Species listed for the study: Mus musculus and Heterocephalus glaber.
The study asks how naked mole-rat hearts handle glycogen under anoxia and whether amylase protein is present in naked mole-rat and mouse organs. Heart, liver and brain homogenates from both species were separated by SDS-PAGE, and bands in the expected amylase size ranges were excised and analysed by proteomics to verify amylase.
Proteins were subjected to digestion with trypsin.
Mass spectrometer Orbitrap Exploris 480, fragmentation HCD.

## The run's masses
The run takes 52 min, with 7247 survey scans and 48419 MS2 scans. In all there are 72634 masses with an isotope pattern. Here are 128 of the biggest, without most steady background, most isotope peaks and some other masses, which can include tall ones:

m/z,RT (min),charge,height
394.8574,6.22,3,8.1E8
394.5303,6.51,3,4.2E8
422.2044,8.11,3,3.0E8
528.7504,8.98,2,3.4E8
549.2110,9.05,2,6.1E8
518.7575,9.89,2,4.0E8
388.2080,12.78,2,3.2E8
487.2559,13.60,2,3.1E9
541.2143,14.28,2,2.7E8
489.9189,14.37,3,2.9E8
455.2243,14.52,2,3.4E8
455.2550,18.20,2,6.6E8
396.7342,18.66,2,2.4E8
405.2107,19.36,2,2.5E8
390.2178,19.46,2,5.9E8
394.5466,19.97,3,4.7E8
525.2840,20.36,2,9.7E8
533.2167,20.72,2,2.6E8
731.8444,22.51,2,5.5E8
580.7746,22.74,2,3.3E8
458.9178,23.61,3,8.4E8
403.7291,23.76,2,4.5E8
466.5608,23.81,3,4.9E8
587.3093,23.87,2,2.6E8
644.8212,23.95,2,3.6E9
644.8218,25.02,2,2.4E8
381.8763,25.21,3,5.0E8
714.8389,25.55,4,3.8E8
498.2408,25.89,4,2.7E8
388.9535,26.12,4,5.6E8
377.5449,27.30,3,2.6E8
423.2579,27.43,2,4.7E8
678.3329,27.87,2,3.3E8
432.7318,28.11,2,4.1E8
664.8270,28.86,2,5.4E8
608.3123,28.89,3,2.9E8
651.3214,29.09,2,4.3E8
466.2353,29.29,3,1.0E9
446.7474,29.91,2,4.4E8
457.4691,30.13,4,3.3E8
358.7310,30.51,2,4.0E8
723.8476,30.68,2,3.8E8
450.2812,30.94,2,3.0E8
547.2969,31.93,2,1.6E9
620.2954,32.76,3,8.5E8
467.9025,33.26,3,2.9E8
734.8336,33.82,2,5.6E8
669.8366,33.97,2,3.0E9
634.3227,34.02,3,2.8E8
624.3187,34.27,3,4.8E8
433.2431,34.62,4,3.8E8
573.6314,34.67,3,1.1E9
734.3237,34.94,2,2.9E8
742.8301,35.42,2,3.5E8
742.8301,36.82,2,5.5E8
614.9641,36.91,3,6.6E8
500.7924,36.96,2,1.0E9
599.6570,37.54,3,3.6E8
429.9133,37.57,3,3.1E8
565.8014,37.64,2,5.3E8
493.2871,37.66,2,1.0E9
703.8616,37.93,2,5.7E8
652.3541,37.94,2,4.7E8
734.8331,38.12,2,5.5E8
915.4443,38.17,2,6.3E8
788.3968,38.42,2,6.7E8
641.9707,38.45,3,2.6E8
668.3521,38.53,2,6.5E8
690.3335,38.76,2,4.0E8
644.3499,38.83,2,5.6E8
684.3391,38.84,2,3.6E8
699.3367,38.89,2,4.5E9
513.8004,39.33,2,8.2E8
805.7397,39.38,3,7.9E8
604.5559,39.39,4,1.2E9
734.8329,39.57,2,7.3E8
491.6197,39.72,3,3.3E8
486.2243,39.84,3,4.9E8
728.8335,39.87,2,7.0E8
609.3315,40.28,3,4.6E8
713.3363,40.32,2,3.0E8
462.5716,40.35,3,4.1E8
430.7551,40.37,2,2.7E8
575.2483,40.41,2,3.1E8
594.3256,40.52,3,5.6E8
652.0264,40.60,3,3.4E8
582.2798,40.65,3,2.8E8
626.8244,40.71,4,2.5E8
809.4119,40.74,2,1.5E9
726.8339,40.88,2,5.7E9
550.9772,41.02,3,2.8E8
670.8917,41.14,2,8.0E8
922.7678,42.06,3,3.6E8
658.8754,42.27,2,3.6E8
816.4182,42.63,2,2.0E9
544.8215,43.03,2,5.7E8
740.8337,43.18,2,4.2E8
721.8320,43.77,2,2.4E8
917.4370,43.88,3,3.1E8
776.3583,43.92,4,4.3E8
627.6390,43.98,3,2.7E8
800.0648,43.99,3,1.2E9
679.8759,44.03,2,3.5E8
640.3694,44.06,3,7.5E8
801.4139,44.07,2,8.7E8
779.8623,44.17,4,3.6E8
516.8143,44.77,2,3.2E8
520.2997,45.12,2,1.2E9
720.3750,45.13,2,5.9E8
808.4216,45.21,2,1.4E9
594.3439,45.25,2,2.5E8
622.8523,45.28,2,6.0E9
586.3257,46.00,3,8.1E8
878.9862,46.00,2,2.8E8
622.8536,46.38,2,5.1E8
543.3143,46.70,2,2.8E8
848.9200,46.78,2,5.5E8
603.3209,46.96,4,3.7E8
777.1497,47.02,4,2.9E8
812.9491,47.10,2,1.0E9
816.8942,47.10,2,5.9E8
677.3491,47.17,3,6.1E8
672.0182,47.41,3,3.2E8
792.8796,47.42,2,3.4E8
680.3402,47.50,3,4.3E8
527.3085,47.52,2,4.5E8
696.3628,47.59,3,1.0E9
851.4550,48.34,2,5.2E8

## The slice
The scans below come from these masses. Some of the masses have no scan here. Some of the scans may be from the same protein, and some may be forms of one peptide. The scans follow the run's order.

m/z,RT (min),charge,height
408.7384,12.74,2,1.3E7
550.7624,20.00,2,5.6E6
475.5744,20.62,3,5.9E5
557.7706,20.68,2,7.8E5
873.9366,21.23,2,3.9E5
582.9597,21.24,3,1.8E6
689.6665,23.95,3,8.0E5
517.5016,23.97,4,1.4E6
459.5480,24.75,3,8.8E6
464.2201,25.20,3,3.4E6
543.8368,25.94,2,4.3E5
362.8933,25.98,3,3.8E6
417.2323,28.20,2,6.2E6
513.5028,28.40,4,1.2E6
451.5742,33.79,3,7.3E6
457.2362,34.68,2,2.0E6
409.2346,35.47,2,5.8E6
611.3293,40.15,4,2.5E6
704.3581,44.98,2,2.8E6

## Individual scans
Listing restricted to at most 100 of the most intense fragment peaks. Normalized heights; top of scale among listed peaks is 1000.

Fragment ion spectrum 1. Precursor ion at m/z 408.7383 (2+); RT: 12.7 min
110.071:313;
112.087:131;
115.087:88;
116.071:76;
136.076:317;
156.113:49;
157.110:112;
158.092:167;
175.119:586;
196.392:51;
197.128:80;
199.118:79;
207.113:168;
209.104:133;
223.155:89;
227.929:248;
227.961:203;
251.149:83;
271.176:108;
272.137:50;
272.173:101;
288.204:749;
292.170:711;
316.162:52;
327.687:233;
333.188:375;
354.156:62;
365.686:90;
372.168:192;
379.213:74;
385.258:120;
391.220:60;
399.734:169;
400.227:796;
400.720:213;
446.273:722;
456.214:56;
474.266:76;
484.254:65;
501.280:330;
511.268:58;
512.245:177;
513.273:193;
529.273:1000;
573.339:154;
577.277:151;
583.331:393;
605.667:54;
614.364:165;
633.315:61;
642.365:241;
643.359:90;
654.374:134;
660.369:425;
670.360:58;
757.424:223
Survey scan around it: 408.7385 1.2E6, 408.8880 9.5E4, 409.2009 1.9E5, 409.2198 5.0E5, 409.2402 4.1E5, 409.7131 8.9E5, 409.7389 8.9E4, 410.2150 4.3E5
ID: RSVGELR, probability 95%
Peaks accounted for: Imm-R-NH3 (112.087), y1-H2O (157.110), y1-NH3 (158.092), y1 (175.119), y2-NH3 (271.176), y2 (288.204), precursor-H2O++ (399.734), b4 (400.227), y4 (474.266), a5 (501.280), b5-H2O (511.268), b5-NH3 (512.245), b5 (529.273), y5 (573.339), a6 (614.364), b6 (642.365), y6 (660.369)

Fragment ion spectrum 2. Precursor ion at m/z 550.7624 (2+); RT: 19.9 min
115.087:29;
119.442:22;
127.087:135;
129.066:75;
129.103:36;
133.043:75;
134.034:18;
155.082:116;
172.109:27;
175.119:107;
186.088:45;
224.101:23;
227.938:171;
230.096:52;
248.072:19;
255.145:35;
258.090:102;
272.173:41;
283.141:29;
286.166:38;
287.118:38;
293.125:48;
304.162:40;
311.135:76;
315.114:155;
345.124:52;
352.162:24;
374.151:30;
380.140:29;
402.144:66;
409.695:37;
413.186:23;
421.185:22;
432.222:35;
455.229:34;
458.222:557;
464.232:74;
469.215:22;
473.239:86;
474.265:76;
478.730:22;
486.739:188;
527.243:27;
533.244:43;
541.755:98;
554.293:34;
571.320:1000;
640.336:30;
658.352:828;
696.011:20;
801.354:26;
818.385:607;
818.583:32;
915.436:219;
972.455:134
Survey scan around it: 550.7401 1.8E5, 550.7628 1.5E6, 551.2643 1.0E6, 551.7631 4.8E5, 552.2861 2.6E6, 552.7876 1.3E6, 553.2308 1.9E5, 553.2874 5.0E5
ID: GAGPC(+57.02)SPGLER, probability 99%
Peaks accounted for: int(GP-CO) (127.087), b2 (129.066), Imm-C(cam) (133.043), int(GP) (155.082), y1 (175.119), b3 (186.088), int(PC(+57.02)-CO) (230.096), int(C(+57.02)S) (248.072), a4 (255.145), int(PC(+57.02)) (258.090), b4 (283.141), y5++ (286.166), y2 (304.162), int(GPC(+57.02)) (315.114), int(PC(+57.02)S) (345.124), int(GPC(+57.02)S) (402.144), y7++ (409.695), y8++ (458.222), y4 (474.265), precursor-H2O++ (541.755), y5-NH3 (554.293), y5 (571.320), y6-H2O (640.336), y6 (658.352), y7-NH3 (801.354), y7 (818.385), y8 (915.436), y9 (972.455)

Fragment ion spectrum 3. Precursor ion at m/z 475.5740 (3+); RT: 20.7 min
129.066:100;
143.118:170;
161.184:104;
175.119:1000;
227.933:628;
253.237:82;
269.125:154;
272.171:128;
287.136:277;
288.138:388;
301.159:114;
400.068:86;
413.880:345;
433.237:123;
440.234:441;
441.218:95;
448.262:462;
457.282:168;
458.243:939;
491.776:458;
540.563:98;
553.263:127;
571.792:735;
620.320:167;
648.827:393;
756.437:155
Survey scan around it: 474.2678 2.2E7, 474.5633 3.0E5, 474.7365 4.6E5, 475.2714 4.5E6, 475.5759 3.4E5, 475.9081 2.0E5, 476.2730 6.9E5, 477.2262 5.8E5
Relative to scan 2, the neutral mass is about 324.19 Da heavier. Recurring here: scan 2's b2 and y1. Moved by the same mass, divided by the ion's charge: that scan's y5++ to 448.262 (y8++ here), y7++ to 571.792 (y10++ here), y8++ to 620.320 (y11++ here).
ID: GAGPC(+57.02)SPGLERAPR, probability 99%
Peaks accounted for: b2 (129.066), y1 (175.119), y2 (272.171), y11+++ (413.880), y8++ (448.262), y9++ (491.776), y10++ (571.792), y11++ (620.320), y12++ (648.827)

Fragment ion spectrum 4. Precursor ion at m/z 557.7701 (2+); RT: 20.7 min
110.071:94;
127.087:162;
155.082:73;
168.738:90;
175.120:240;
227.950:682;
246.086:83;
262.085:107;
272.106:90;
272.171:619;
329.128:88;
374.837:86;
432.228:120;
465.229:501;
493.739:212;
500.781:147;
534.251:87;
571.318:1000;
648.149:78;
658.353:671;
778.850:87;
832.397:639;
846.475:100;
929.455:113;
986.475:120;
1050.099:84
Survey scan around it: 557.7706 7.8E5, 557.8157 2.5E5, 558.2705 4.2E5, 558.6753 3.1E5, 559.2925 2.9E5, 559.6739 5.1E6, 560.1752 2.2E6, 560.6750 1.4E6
Compared with scan 2, this peptide measures about 14.02 Da heavier. Recurring here: scan 2's y1, y5 and y6. Shifted by that mass, divided by the ion's charge: scan 2's y7 to 832.397, y8 to 929.455, y8++ to 465.229, y9 to 986.475.
ID: GAGPC(+71.04)SPGLER, probability 90%
Peaks accounted for: int(GP-CO) (127.087), int(GP) (155.082), y1 (175.120), int(C(+71.04)S) (262.085), int(PC(+71.04)) (272.106), int(GPC(+71.04)) (329.128), y8++ (465.229), y9++ (493.739), y5 (571.318), y6 (658.353), y7 (832.397), y8 (929.455), y9 (986.475)

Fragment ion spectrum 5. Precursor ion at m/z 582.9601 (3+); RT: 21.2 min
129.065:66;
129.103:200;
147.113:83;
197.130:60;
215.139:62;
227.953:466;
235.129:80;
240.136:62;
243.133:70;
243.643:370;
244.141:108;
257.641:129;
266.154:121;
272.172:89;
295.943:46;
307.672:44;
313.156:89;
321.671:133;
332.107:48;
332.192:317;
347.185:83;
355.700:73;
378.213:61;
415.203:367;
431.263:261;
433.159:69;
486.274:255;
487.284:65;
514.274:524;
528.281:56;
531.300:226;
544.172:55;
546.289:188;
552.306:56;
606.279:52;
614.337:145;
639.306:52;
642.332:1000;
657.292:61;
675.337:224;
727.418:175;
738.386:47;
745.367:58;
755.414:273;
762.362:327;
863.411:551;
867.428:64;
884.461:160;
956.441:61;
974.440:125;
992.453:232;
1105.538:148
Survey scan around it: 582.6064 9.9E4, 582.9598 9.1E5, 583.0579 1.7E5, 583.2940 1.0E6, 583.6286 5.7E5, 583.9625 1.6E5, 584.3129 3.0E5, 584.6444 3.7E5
ID: SRGNVQLETSEDVGQK, probability 99%
Peaks accounted for: y1-H2O (129.103), y1 (147.113), int(LE-CO) (215.139), int(LE) (243.133), b2 (244.141), b5++ (257.641), b6-NH3++ (313.156), b6++ (321.671), int(SED) (332.107), y3 (332.192), b7++ (378.213), b4 (415.203), y4 (431.263), int(TSED) (433.159), b5 (514.274), y5-H2O (528.281), y5 (546.289), a6 (614.337), b6 (642.332), y6 (675.337), a7 (727.418), b7-NH3 (738.386), b7 (755.414), y7 (762.362), y8 (863.411), b8-NH3 (867.428), b8 (884.461), y9-H2O (974.440), y9 (992.453), y10 (1105.538)

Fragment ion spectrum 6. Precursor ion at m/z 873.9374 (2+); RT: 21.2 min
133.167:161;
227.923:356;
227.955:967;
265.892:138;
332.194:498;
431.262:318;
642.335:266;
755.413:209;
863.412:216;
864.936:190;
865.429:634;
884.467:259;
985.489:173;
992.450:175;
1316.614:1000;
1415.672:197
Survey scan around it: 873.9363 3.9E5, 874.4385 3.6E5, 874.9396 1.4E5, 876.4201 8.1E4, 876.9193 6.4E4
The same neutral mass as scan 5, in a different charge state and at about the same time. The peaks in common include scan 5's b6, b7, b8, y3, y4, y8 and y9.
ID: SRGNVQLETSEDVGQK, probability 90%
Peaks accounted for: y3 (332.194), y4 (431.262), b6 (642.335), b7 (755.413), y8 (863.412), precursor-H2O++ (864.936), precursor-NH3++ (865.429), b8 (884.467), b9 (985.489), y9 (992.450), b12 (1316.614), b13 (1415.672)

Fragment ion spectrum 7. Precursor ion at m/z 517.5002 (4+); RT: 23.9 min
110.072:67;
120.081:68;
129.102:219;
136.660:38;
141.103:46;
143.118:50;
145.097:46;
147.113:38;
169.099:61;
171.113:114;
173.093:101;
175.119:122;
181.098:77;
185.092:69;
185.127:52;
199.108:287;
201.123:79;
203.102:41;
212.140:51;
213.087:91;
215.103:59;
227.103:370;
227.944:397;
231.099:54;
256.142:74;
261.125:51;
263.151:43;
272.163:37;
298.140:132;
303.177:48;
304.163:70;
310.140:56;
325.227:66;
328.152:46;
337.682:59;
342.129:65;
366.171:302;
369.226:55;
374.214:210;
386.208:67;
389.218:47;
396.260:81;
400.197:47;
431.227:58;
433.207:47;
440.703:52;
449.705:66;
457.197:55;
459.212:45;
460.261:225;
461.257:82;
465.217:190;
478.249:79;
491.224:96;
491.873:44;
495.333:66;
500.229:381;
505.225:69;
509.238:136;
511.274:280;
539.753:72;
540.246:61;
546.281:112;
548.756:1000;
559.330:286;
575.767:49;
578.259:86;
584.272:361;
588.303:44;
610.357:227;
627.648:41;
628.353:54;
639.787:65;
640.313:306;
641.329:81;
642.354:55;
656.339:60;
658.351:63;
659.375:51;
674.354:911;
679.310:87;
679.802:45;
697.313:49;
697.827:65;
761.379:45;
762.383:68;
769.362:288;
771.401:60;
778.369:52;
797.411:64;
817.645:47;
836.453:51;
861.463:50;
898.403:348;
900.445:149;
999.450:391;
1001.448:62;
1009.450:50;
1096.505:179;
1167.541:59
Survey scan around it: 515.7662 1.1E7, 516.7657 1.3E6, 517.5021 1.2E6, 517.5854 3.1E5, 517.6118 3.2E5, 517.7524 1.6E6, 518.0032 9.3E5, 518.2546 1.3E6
ID: KM(+15.99)LAVDPEAPTEEEHAQR, probability 99%
Peaks accounted for: Imm-H (110.072), int(AP-CO) (141.103), int(AV-CO) (143.118), int(AP) (169.099), int(AV) (171.113), y1 (175.119), int(PT-H2O) (181.098), int(DP-CO) (185.092), int(LA) (185.127), int(PT) (199.108), int(TE-CO) (203.102), b2-CH4SO (212.140), int(DP) (213.087), int(VD) (215.103), int(PE) (227.103), int(TE) (231.099), y4++ (256.142), int(M(+15.99)L) (261.125), int(PEA) (298.140), y2 (303.177), int(PTE-H2O) (310.140), int(PTE) (328.152), b6++ (337.682), int(DPE) (342.129), y9+++ (366.171), y3 (374.214), b7++ (386.208), b3 (389.218), b4-CH4SO (396.260), y7-H2O++ (440.703), y7++ (449.705), int(PTEE) (457.197), b4 (460.261), y12+++ (465.217), y8-H2O++ (491.224), b5-CH4SO (495.333), y8++ (500.229), y4 (511.274), y9-H2O++ (539.753), y9-NH3++ (540.246), y9++ (548.756), b5 (559.330), y10-NH3++ (575.767), y10++ (584.272), b6-CH4SO (610.357), y11-H2O++ (639.787), y5 (640.313), b6-H2O (656.339), b6 (674.354), y12++ (697.313), y6 (769.362), b7 (771.401), b8-CH4SO (836.453), y7 (898.403), b8 (900.445), y8 (999.450), y9 (1096.505), y10 (1167.541)

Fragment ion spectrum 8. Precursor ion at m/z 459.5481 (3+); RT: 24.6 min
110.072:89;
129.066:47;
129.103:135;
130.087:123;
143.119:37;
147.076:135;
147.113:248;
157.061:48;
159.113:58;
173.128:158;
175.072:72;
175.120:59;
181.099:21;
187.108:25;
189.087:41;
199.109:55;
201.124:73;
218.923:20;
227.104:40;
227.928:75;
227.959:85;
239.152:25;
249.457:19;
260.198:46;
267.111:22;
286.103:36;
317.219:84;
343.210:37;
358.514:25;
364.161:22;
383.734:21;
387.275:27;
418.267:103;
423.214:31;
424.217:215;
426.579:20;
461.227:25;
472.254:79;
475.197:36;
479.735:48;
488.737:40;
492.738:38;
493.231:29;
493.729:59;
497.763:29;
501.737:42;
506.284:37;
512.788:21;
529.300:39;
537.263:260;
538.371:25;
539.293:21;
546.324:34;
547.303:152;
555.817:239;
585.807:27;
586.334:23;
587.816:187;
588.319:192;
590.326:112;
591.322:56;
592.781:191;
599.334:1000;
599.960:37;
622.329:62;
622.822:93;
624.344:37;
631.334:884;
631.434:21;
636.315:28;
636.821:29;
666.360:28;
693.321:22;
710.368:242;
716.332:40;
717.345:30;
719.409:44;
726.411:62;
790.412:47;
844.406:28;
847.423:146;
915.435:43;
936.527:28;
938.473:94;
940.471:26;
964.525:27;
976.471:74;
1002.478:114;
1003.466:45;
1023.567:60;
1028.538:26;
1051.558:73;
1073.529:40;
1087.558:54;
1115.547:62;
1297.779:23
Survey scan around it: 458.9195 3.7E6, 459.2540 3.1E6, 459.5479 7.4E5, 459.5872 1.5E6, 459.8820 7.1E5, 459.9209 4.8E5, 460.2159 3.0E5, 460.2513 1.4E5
ID: SSEPEHYC(+57.02)LVR, probability 99%
Peaks accounted for: Imm-H (110.072), a2 (147.076), b2-H2O (157.061), b2 (175.072), y1 (175.120), b3-H2O (286.103), y8+++ (358.514), int(PEH) (364.161), y3 (387.275), y6++ (424.217), y7-H2O++ (479.735), y7++ (488.737), y8++ (537.263), y4 (547.303), y9-H2O++ (592.781), y5 (710.368), y6 (847.423), y7 (976.471), y8 (1073.529)
Apparently also in the isolation window: ISVREPM(+15.99)QTGIK (3+, m/z 458.92): y1 (147.113), b2 (201.124), y2 (260.198), y3 (317.219), y4 (418.267), y5 (546.324), y7 (790.412), b10 (1115.547)

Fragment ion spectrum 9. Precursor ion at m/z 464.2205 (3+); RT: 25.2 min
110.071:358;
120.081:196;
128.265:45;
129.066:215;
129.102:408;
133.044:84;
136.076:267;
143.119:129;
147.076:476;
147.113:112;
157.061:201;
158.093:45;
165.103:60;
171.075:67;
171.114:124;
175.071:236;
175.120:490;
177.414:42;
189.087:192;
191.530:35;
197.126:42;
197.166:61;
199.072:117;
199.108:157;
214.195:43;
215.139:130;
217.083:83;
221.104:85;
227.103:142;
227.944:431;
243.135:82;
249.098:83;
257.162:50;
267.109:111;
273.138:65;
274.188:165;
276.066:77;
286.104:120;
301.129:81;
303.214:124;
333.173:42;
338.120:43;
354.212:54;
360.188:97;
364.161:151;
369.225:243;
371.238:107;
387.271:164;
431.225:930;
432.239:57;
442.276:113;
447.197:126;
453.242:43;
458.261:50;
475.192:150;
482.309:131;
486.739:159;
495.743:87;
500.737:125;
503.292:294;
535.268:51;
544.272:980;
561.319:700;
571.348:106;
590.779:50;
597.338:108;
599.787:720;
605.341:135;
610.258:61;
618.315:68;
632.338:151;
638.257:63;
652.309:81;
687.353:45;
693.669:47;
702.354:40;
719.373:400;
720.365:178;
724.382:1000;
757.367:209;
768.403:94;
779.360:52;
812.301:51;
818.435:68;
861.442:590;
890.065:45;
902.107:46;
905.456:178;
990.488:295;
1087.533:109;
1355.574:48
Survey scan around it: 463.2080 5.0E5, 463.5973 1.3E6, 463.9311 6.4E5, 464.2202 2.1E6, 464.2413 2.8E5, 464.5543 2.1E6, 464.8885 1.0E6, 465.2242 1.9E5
Relative to scan 8, this peptide measures about 14.02 Da heavier. Recurring here: scan 8's b2, y1 and y3. Shifted by that mass, divided by the ion's charge: scan 8's y4 to 561.319, y5 to 724.382, y6 to 861.442, y6++ to 431.225, y7 to 990.488.
ID: SSEPEHYC(+71.04)LVR, probability 90%
Peaks accounted for: Imm-H (110.071), Imm-Y (136.076), a2 (147.076), b2-H2O (157.061), y1-NH3 (158.093), b2 (175.071), y1 (175.120), int(SE-CO) (189.087), int(SE-H2O) (199.072), int(EP-CO) (199.108), int(SE) (217.083), int(EP) (227.103), int(EH-H2O) (249.098), y2-NH3 (257.162), int(EH) (267.109), y2 (274.188), b3-H2O (286.104), int(HY) (301.129), int(YC(+71.04)) (338.120), int(PEH) (364.161), y3 (387.271), y6++ (431.225), y7-H2O++ (486.739), y7++ (495.743), y8-H2O++ (535.268), y8++ (544.272), y4 (561.319), y9-H2O++ (599.787), y10++ (652.309), y5 (724.382), y6 (861.442), y7 (990.488), y8 (1087.533)

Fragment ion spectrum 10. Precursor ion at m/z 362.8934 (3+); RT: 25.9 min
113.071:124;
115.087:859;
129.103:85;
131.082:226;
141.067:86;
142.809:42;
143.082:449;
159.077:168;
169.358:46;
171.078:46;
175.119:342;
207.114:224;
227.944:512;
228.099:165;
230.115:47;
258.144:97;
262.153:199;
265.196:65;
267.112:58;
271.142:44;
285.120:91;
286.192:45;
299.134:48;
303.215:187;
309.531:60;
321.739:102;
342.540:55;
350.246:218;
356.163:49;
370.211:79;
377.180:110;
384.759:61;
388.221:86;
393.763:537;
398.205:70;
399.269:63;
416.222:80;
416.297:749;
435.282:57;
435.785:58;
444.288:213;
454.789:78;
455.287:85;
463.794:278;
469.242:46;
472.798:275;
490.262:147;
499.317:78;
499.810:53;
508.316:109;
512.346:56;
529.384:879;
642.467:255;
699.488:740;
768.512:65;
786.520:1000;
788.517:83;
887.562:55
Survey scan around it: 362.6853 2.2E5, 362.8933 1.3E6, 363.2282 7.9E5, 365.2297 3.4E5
ID: AAGTSGLILKR, probability 99%
Peaks accounted for: a2 (115.087), int(GT-CO) (131.082), int(GT-H2O) (141.067), b2 (143.082), int(GT) (159.077), y1 (175.119), int(AGT) (230.115), int(SGL) (258.144), y4++ (265.196), y2-NH3 (286.192), y2 (303.215), y5++ (321.739), y6++ (350.246), y7-H2O++ (384.759), y7++ (393.763), y3-NH3 (399.269), y3 (416.297), y8-H2O++ (435.282), y8-H2O++ isotope (435.785), y8++ (444.288), y9-H2O++ (463.794), y9++ (472.798), y10-H2O++ (499.317), y10-NH3++ (499.810), y10++ (508.316), y4 (529.384), y5 (642.467), y6 (699.488), y7-H2O (768.512), y7 (786.520), y8 (887.562)

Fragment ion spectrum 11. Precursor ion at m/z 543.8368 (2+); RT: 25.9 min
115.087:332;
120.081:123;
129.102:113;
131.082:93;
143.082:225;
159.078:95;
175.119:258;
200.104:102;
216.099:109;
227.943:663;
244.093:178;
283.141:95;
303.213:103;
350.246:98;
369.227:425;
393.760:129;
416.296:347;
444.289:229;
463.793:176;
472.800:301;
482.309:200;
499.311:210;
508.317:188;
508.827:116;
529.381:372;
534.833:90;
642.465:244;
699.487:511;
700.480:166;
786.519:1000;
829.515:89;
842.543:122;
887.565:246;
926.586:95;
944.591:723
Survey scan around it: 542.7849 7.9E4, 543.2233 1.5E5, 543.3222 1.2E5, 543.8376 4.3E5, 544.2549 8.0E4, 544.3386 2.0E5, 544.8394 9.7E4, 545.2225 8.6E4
The same neutral mass as scan 10, in a different charge state and at about the same time. Shared peaks include scan 10's y6, y6++, y7, y7++, y8, y8++, y9++ and y10++.
ID: AAGTSGLILKR, probability 99%
Peaks accounted for: a2 (115.087), int(GT-CO) (131.082), b2 (143.082), int(GT) (159.078), y1 (175.119), b3 (200.104), b4-H2O (283.141), y2 (303.213), y6++ (350.246), y7++ (393.760), y3 (416.296), y8++ (444.289), y9-H2O++ (463.793), y9++ (472.800), y10-H2O++ (499.311), y10++ (508.317), y4 (529.381), precursor-H2O++ (534.833), y5 (642.465), y6 (699.487), y7 (786.519), y8 (887.565), y9-H2O (926.586), y9 (944.591)

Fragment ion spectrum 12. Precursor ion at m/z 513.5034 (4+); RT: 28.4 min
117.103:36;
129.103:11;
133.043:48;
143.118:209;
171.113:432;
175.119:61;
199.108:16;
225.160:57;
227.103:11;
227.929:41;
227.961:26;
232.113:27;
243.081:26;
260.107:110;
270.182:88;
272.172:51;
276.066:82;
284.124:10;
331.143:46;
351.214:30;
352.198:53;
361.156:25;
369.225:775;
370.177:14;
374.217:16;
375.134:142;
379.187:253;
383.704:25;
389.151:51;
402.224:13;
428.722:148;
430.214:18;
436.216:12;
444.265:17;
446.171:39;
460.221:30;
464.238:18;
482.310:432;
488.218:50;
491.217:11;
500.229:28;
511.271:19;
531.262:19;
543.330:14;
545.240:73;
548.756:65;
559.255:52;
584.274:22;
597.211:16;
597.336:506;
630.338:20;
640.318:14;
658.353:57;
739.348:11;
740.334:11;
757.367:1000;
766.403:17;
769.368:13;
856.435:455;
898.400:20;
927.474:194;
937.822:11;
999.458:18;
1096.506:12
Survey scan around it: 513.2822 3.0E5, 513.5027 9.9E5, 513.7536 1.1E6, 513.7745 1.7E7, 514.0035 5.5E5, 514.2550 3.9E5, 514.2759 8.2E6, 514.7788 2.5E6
Compared with scan 7, the neutral mass is about 15.99 Da lighter. Recurring here: that scan's y5, y6, y7, y8, y8++, y9, y9++ and y10++. Shifted by that mass: scan 7's b4 to 444.265, b5 to 543.330, b6 to 658.353.
ID: KMLAVDPEAPTEEEHAQR, probability 90%
Peaks accounted for: y1 (175.119), b5++ (272.172), y3 (374.217), b4 (444.265), y8-H2O++ (491.217), y8++ (500.229), y4 (511.271), b5 (543.330), y9++ (548.756), y10++ (584.274), y5 (640.318), b6 (658.353), y6 (769.368), y7 (898.400), y8 (999.458), y9 (1096.506)

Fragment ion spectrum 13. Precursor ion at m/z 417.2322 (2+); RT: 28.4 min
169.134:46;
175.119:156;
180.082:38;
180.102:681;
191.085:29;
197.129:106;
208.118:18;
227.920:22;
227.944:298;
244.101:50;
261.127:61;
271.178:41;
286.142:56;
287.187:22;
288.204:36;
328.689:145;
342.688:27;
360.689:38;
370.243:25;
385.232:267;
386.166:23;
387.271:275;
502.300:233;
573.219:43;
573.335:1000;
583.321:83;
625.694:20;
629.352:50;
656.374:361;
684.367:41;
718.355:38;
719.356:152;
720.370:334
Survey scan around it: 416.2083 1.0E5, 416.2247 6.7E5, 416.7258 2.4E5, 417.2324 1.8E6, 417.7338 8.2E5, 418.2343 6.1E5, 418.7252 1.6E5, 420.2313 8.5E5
ID: LM(+15.99)ADVLR, probability 99%
Peaks accounted for: y1 (175.119), b2-CH4SO (197.129), b2 (261.127), y2-NH3 (271.178), int(ADV) (286.142), y2 (288.204), y6-CH4SO++ (328.689), y6++ (360.689), y3-NH3 (370.243), precursor-CH4SO++ (385.232), y3 (387.271), y4 (502.300), y5 (573.335), y6-CH4SO (656.374), y6 (720.370)

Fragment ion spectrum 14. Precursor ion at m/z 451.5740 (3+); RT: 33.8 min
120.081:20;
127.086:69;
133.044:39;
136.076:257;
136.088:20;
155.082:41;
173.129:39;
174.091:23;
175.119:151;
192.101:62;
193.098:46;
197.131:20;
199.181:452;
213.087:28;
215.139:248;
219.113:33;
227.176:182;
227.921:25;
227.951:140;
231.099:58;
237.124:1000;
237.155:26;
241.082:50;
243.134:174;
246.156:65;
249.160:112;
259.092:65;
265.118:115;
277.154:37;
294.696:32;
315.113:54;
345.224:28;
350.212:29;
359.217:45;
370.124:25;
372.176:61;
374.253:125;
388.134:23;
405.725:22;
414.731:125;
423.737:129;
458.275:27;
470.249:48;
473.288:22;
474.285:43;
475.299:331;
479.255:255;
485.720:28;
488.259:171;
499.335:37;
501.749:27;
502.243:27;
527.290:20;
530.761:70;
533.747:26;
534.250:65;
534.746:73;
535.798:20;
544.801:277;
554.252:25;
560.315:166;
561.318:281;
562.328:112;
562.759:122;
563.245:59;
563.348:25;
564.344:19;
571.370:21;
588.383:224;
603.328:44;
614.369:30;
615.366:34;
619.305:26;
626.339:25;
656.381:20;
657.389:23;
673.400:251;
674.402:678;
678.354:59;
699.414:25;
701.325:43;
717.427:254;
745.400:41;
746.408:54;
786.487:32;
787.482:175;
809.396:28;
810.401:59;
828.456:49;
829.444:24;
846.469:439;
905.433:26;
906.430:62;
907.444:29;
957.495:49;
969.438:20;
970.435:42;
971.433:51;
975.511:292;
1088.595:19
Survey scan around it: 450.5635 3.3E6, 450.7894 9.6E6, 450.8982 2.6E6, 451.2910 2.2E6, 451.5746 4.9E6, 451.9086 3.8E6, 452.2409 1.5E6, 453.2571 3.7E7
ID: TYLEEELTKAR, probability 99%
Peaks accounted for: Imm-Y (136.076), y1 (175.119), int(LT-H2O) (197.131), int(LT) (215.139), int(EE-CO) (231.099), a2 (237.124), int(EE-H2O) (241.082), int(LE) (243.134), y2 (246.156), int(YL-CO) (249.160), int(EE) (259.092), b2 (265.118), int(YL) (277.154), y5++ (294.696), y6++ (359.217), int(EEE-H2O) (370.124), int(LEE) (372.176), y3 (374.253), int(EEE) (388.134), y7-H2O++ (414.731), y7++ (423.737), y4-NH3 (458.275), y4 (475.299), y8-H2O++ (479.255), y8++ (488.259), y9-H2O++ (535.798), y9++ (544.801), y5 (588.383), y10++ (626.339), y6-H2O (699.414), y6 (717.427), y7-H2O (828.456), y7-NH3 (829.444), y7 (846.469), y8-H2O (957.495), y8 (975.511), y9 (1088.595)

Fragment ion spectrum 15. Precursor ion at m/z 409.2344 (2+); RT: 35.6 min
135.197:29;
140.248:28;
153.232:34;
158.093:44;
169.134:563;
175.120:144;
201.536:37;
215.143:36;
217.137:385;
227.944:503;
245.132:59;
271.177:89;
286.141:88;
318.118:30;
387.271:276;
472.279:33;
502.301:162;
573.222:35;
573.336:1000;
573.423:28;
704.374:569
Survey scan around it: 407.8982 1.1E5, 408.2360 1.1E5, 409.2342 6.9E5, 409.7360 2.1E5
Compared with scan 13, the neutral mass is about 16.00 Da lighter. Recurring here: scan 13's y1, y3, y4 and y5. Shifted by that mass: that scan's b2 to 245.132, y6 to 704.374.
ID: LMADVLR, probability 99%
Peaks accounted for: y1-NH3 (158.093), y1 (175.120), a2 (217.137), b2 (245.132), y2-NH3 (271.177), int(ADV) (286.141), y3 (387.271), y4 (502.301), y5 (573.336), y6 (704.374)

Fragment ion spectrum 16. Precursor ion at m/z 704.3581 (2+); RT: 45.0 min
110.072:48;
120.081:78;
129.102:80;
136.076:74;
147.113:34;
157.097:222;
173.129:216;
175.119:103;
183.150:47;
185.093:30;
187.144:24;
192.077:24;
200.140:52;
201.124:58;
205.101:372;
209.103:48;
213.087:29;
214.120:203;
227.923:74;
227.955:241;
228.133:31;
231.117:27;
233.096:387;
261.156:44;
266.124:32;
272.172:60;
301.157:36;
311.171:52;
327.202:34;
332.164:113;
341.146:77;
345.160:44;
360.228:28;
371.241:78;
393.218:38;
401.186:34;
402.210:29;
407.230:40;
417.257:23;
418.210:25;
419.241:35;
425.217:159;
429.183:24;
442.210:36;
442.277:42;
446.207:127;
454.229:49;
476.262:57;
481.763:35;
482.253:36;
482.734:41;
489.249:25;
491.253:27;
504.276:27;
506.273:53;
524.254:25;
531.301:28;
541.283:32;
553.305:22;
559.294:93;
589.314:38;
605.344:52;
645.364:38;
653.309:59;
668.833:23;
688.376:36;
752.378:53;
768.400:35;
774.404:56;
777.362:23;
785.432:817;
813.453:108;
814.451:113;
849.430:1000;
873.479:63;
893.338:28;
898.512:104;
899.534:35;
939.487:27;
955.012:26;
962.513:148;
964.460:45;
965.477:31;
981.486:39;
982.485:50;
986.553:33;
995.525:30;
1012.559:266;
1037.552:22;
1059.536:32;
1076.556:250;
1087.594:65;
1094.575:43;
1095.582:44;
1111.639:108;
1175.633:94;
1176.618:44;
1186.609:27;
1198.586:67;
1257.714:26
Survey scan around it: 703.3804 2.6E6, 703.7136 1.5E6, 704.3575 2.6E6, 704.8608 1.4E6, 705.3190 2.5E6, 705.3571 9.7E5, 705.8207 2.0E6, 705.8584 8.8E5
ID: TMVNLPVM(+15.99)SPFR, probability 99%
Peaks accounted for: Imm-F (120.081), y1 (175.119), a2 (205.101), b2 (233.096), int(VNL) (327.202), b3 (332.164), int(MVN) (345.160), y7-CH4SO++ (393.218), y3-NH3 (402.210), a4 (418.210), y3 (419.241), y7++ (425.217), b4-NH3 (429.183), b4 (446.207), y8++ (481.763), y4-NH3 (489.249), y4 (506.273), b5-H2O (541.283), b5 (559.294), y5-CH4SO (589.314), y5 (653.309), y6-CH4SO (688.376), y6 (752.378), y7-CH4SO (785.432), y7 (849.430), y8-CH4SO (898.512), y8 (962.513), y9-CH4SO (1012.559), y9-NH3 (1059.536), y9 (1076.556), y10 (1175.633)

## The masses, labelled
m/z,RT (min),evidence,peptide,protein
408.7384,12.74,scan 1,RSVGELR,Itpka
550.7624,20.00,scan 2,GAGPC(+57.02)SPGLER,Itpka
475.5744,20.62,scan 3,GAGPC(+57.02)SPGLERAPR,Itpka
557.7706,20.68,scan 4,GAGPC(+71.04)SPGLER,Itpka
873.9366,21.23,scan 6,SRGNVQLETSEDVGQK,Itpka
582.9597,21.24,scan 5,SRGNVQLETSEDVGQK,Itpka
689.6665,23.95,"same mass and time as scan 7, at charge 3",KM(+15.99)LAVDPEAPTEEEHAQR,Itpka
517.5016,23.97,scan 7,KM(+15.99)LAVDPEAPTEEEHAQR,Itpka
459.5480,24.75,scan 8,SSEPEHYC(+57.02)LVR,Itpka
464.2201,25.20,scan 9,SSEPEHYC(+71.04)LVR,Itpka
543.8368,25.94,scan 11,AAGTSGLILKR,Itpka
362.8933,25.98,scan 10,AAGTSGLILKR,Itpka
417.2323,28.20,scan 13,LM(+15.99)ADVLR,Itpka
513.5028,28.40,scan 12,KMLAVDPEAPTEEEHAQR,Itpka
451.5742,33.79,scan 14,TYLEEELTKAR,Itpka
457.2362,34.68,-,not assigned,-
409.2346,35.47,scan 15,LMADVLR,Itpka
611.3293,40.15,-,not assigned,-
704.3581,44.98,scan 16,TMVNLPVM(+15.99)SPFR,Itpka

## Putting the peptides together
- Scans 1, 2, 3, 4, 5, 6, 7, 8, 9, 10, 11, 12, 13, 14, 15 and 16: 10 peptides of Inositol-trisphosphate 3-kinase A (Itpka, Q8R071, Mus musculus). These scans cover residues 15-35, 147-162, 170-181, 198-226, 267-277 and 289-306 of its 459 residues.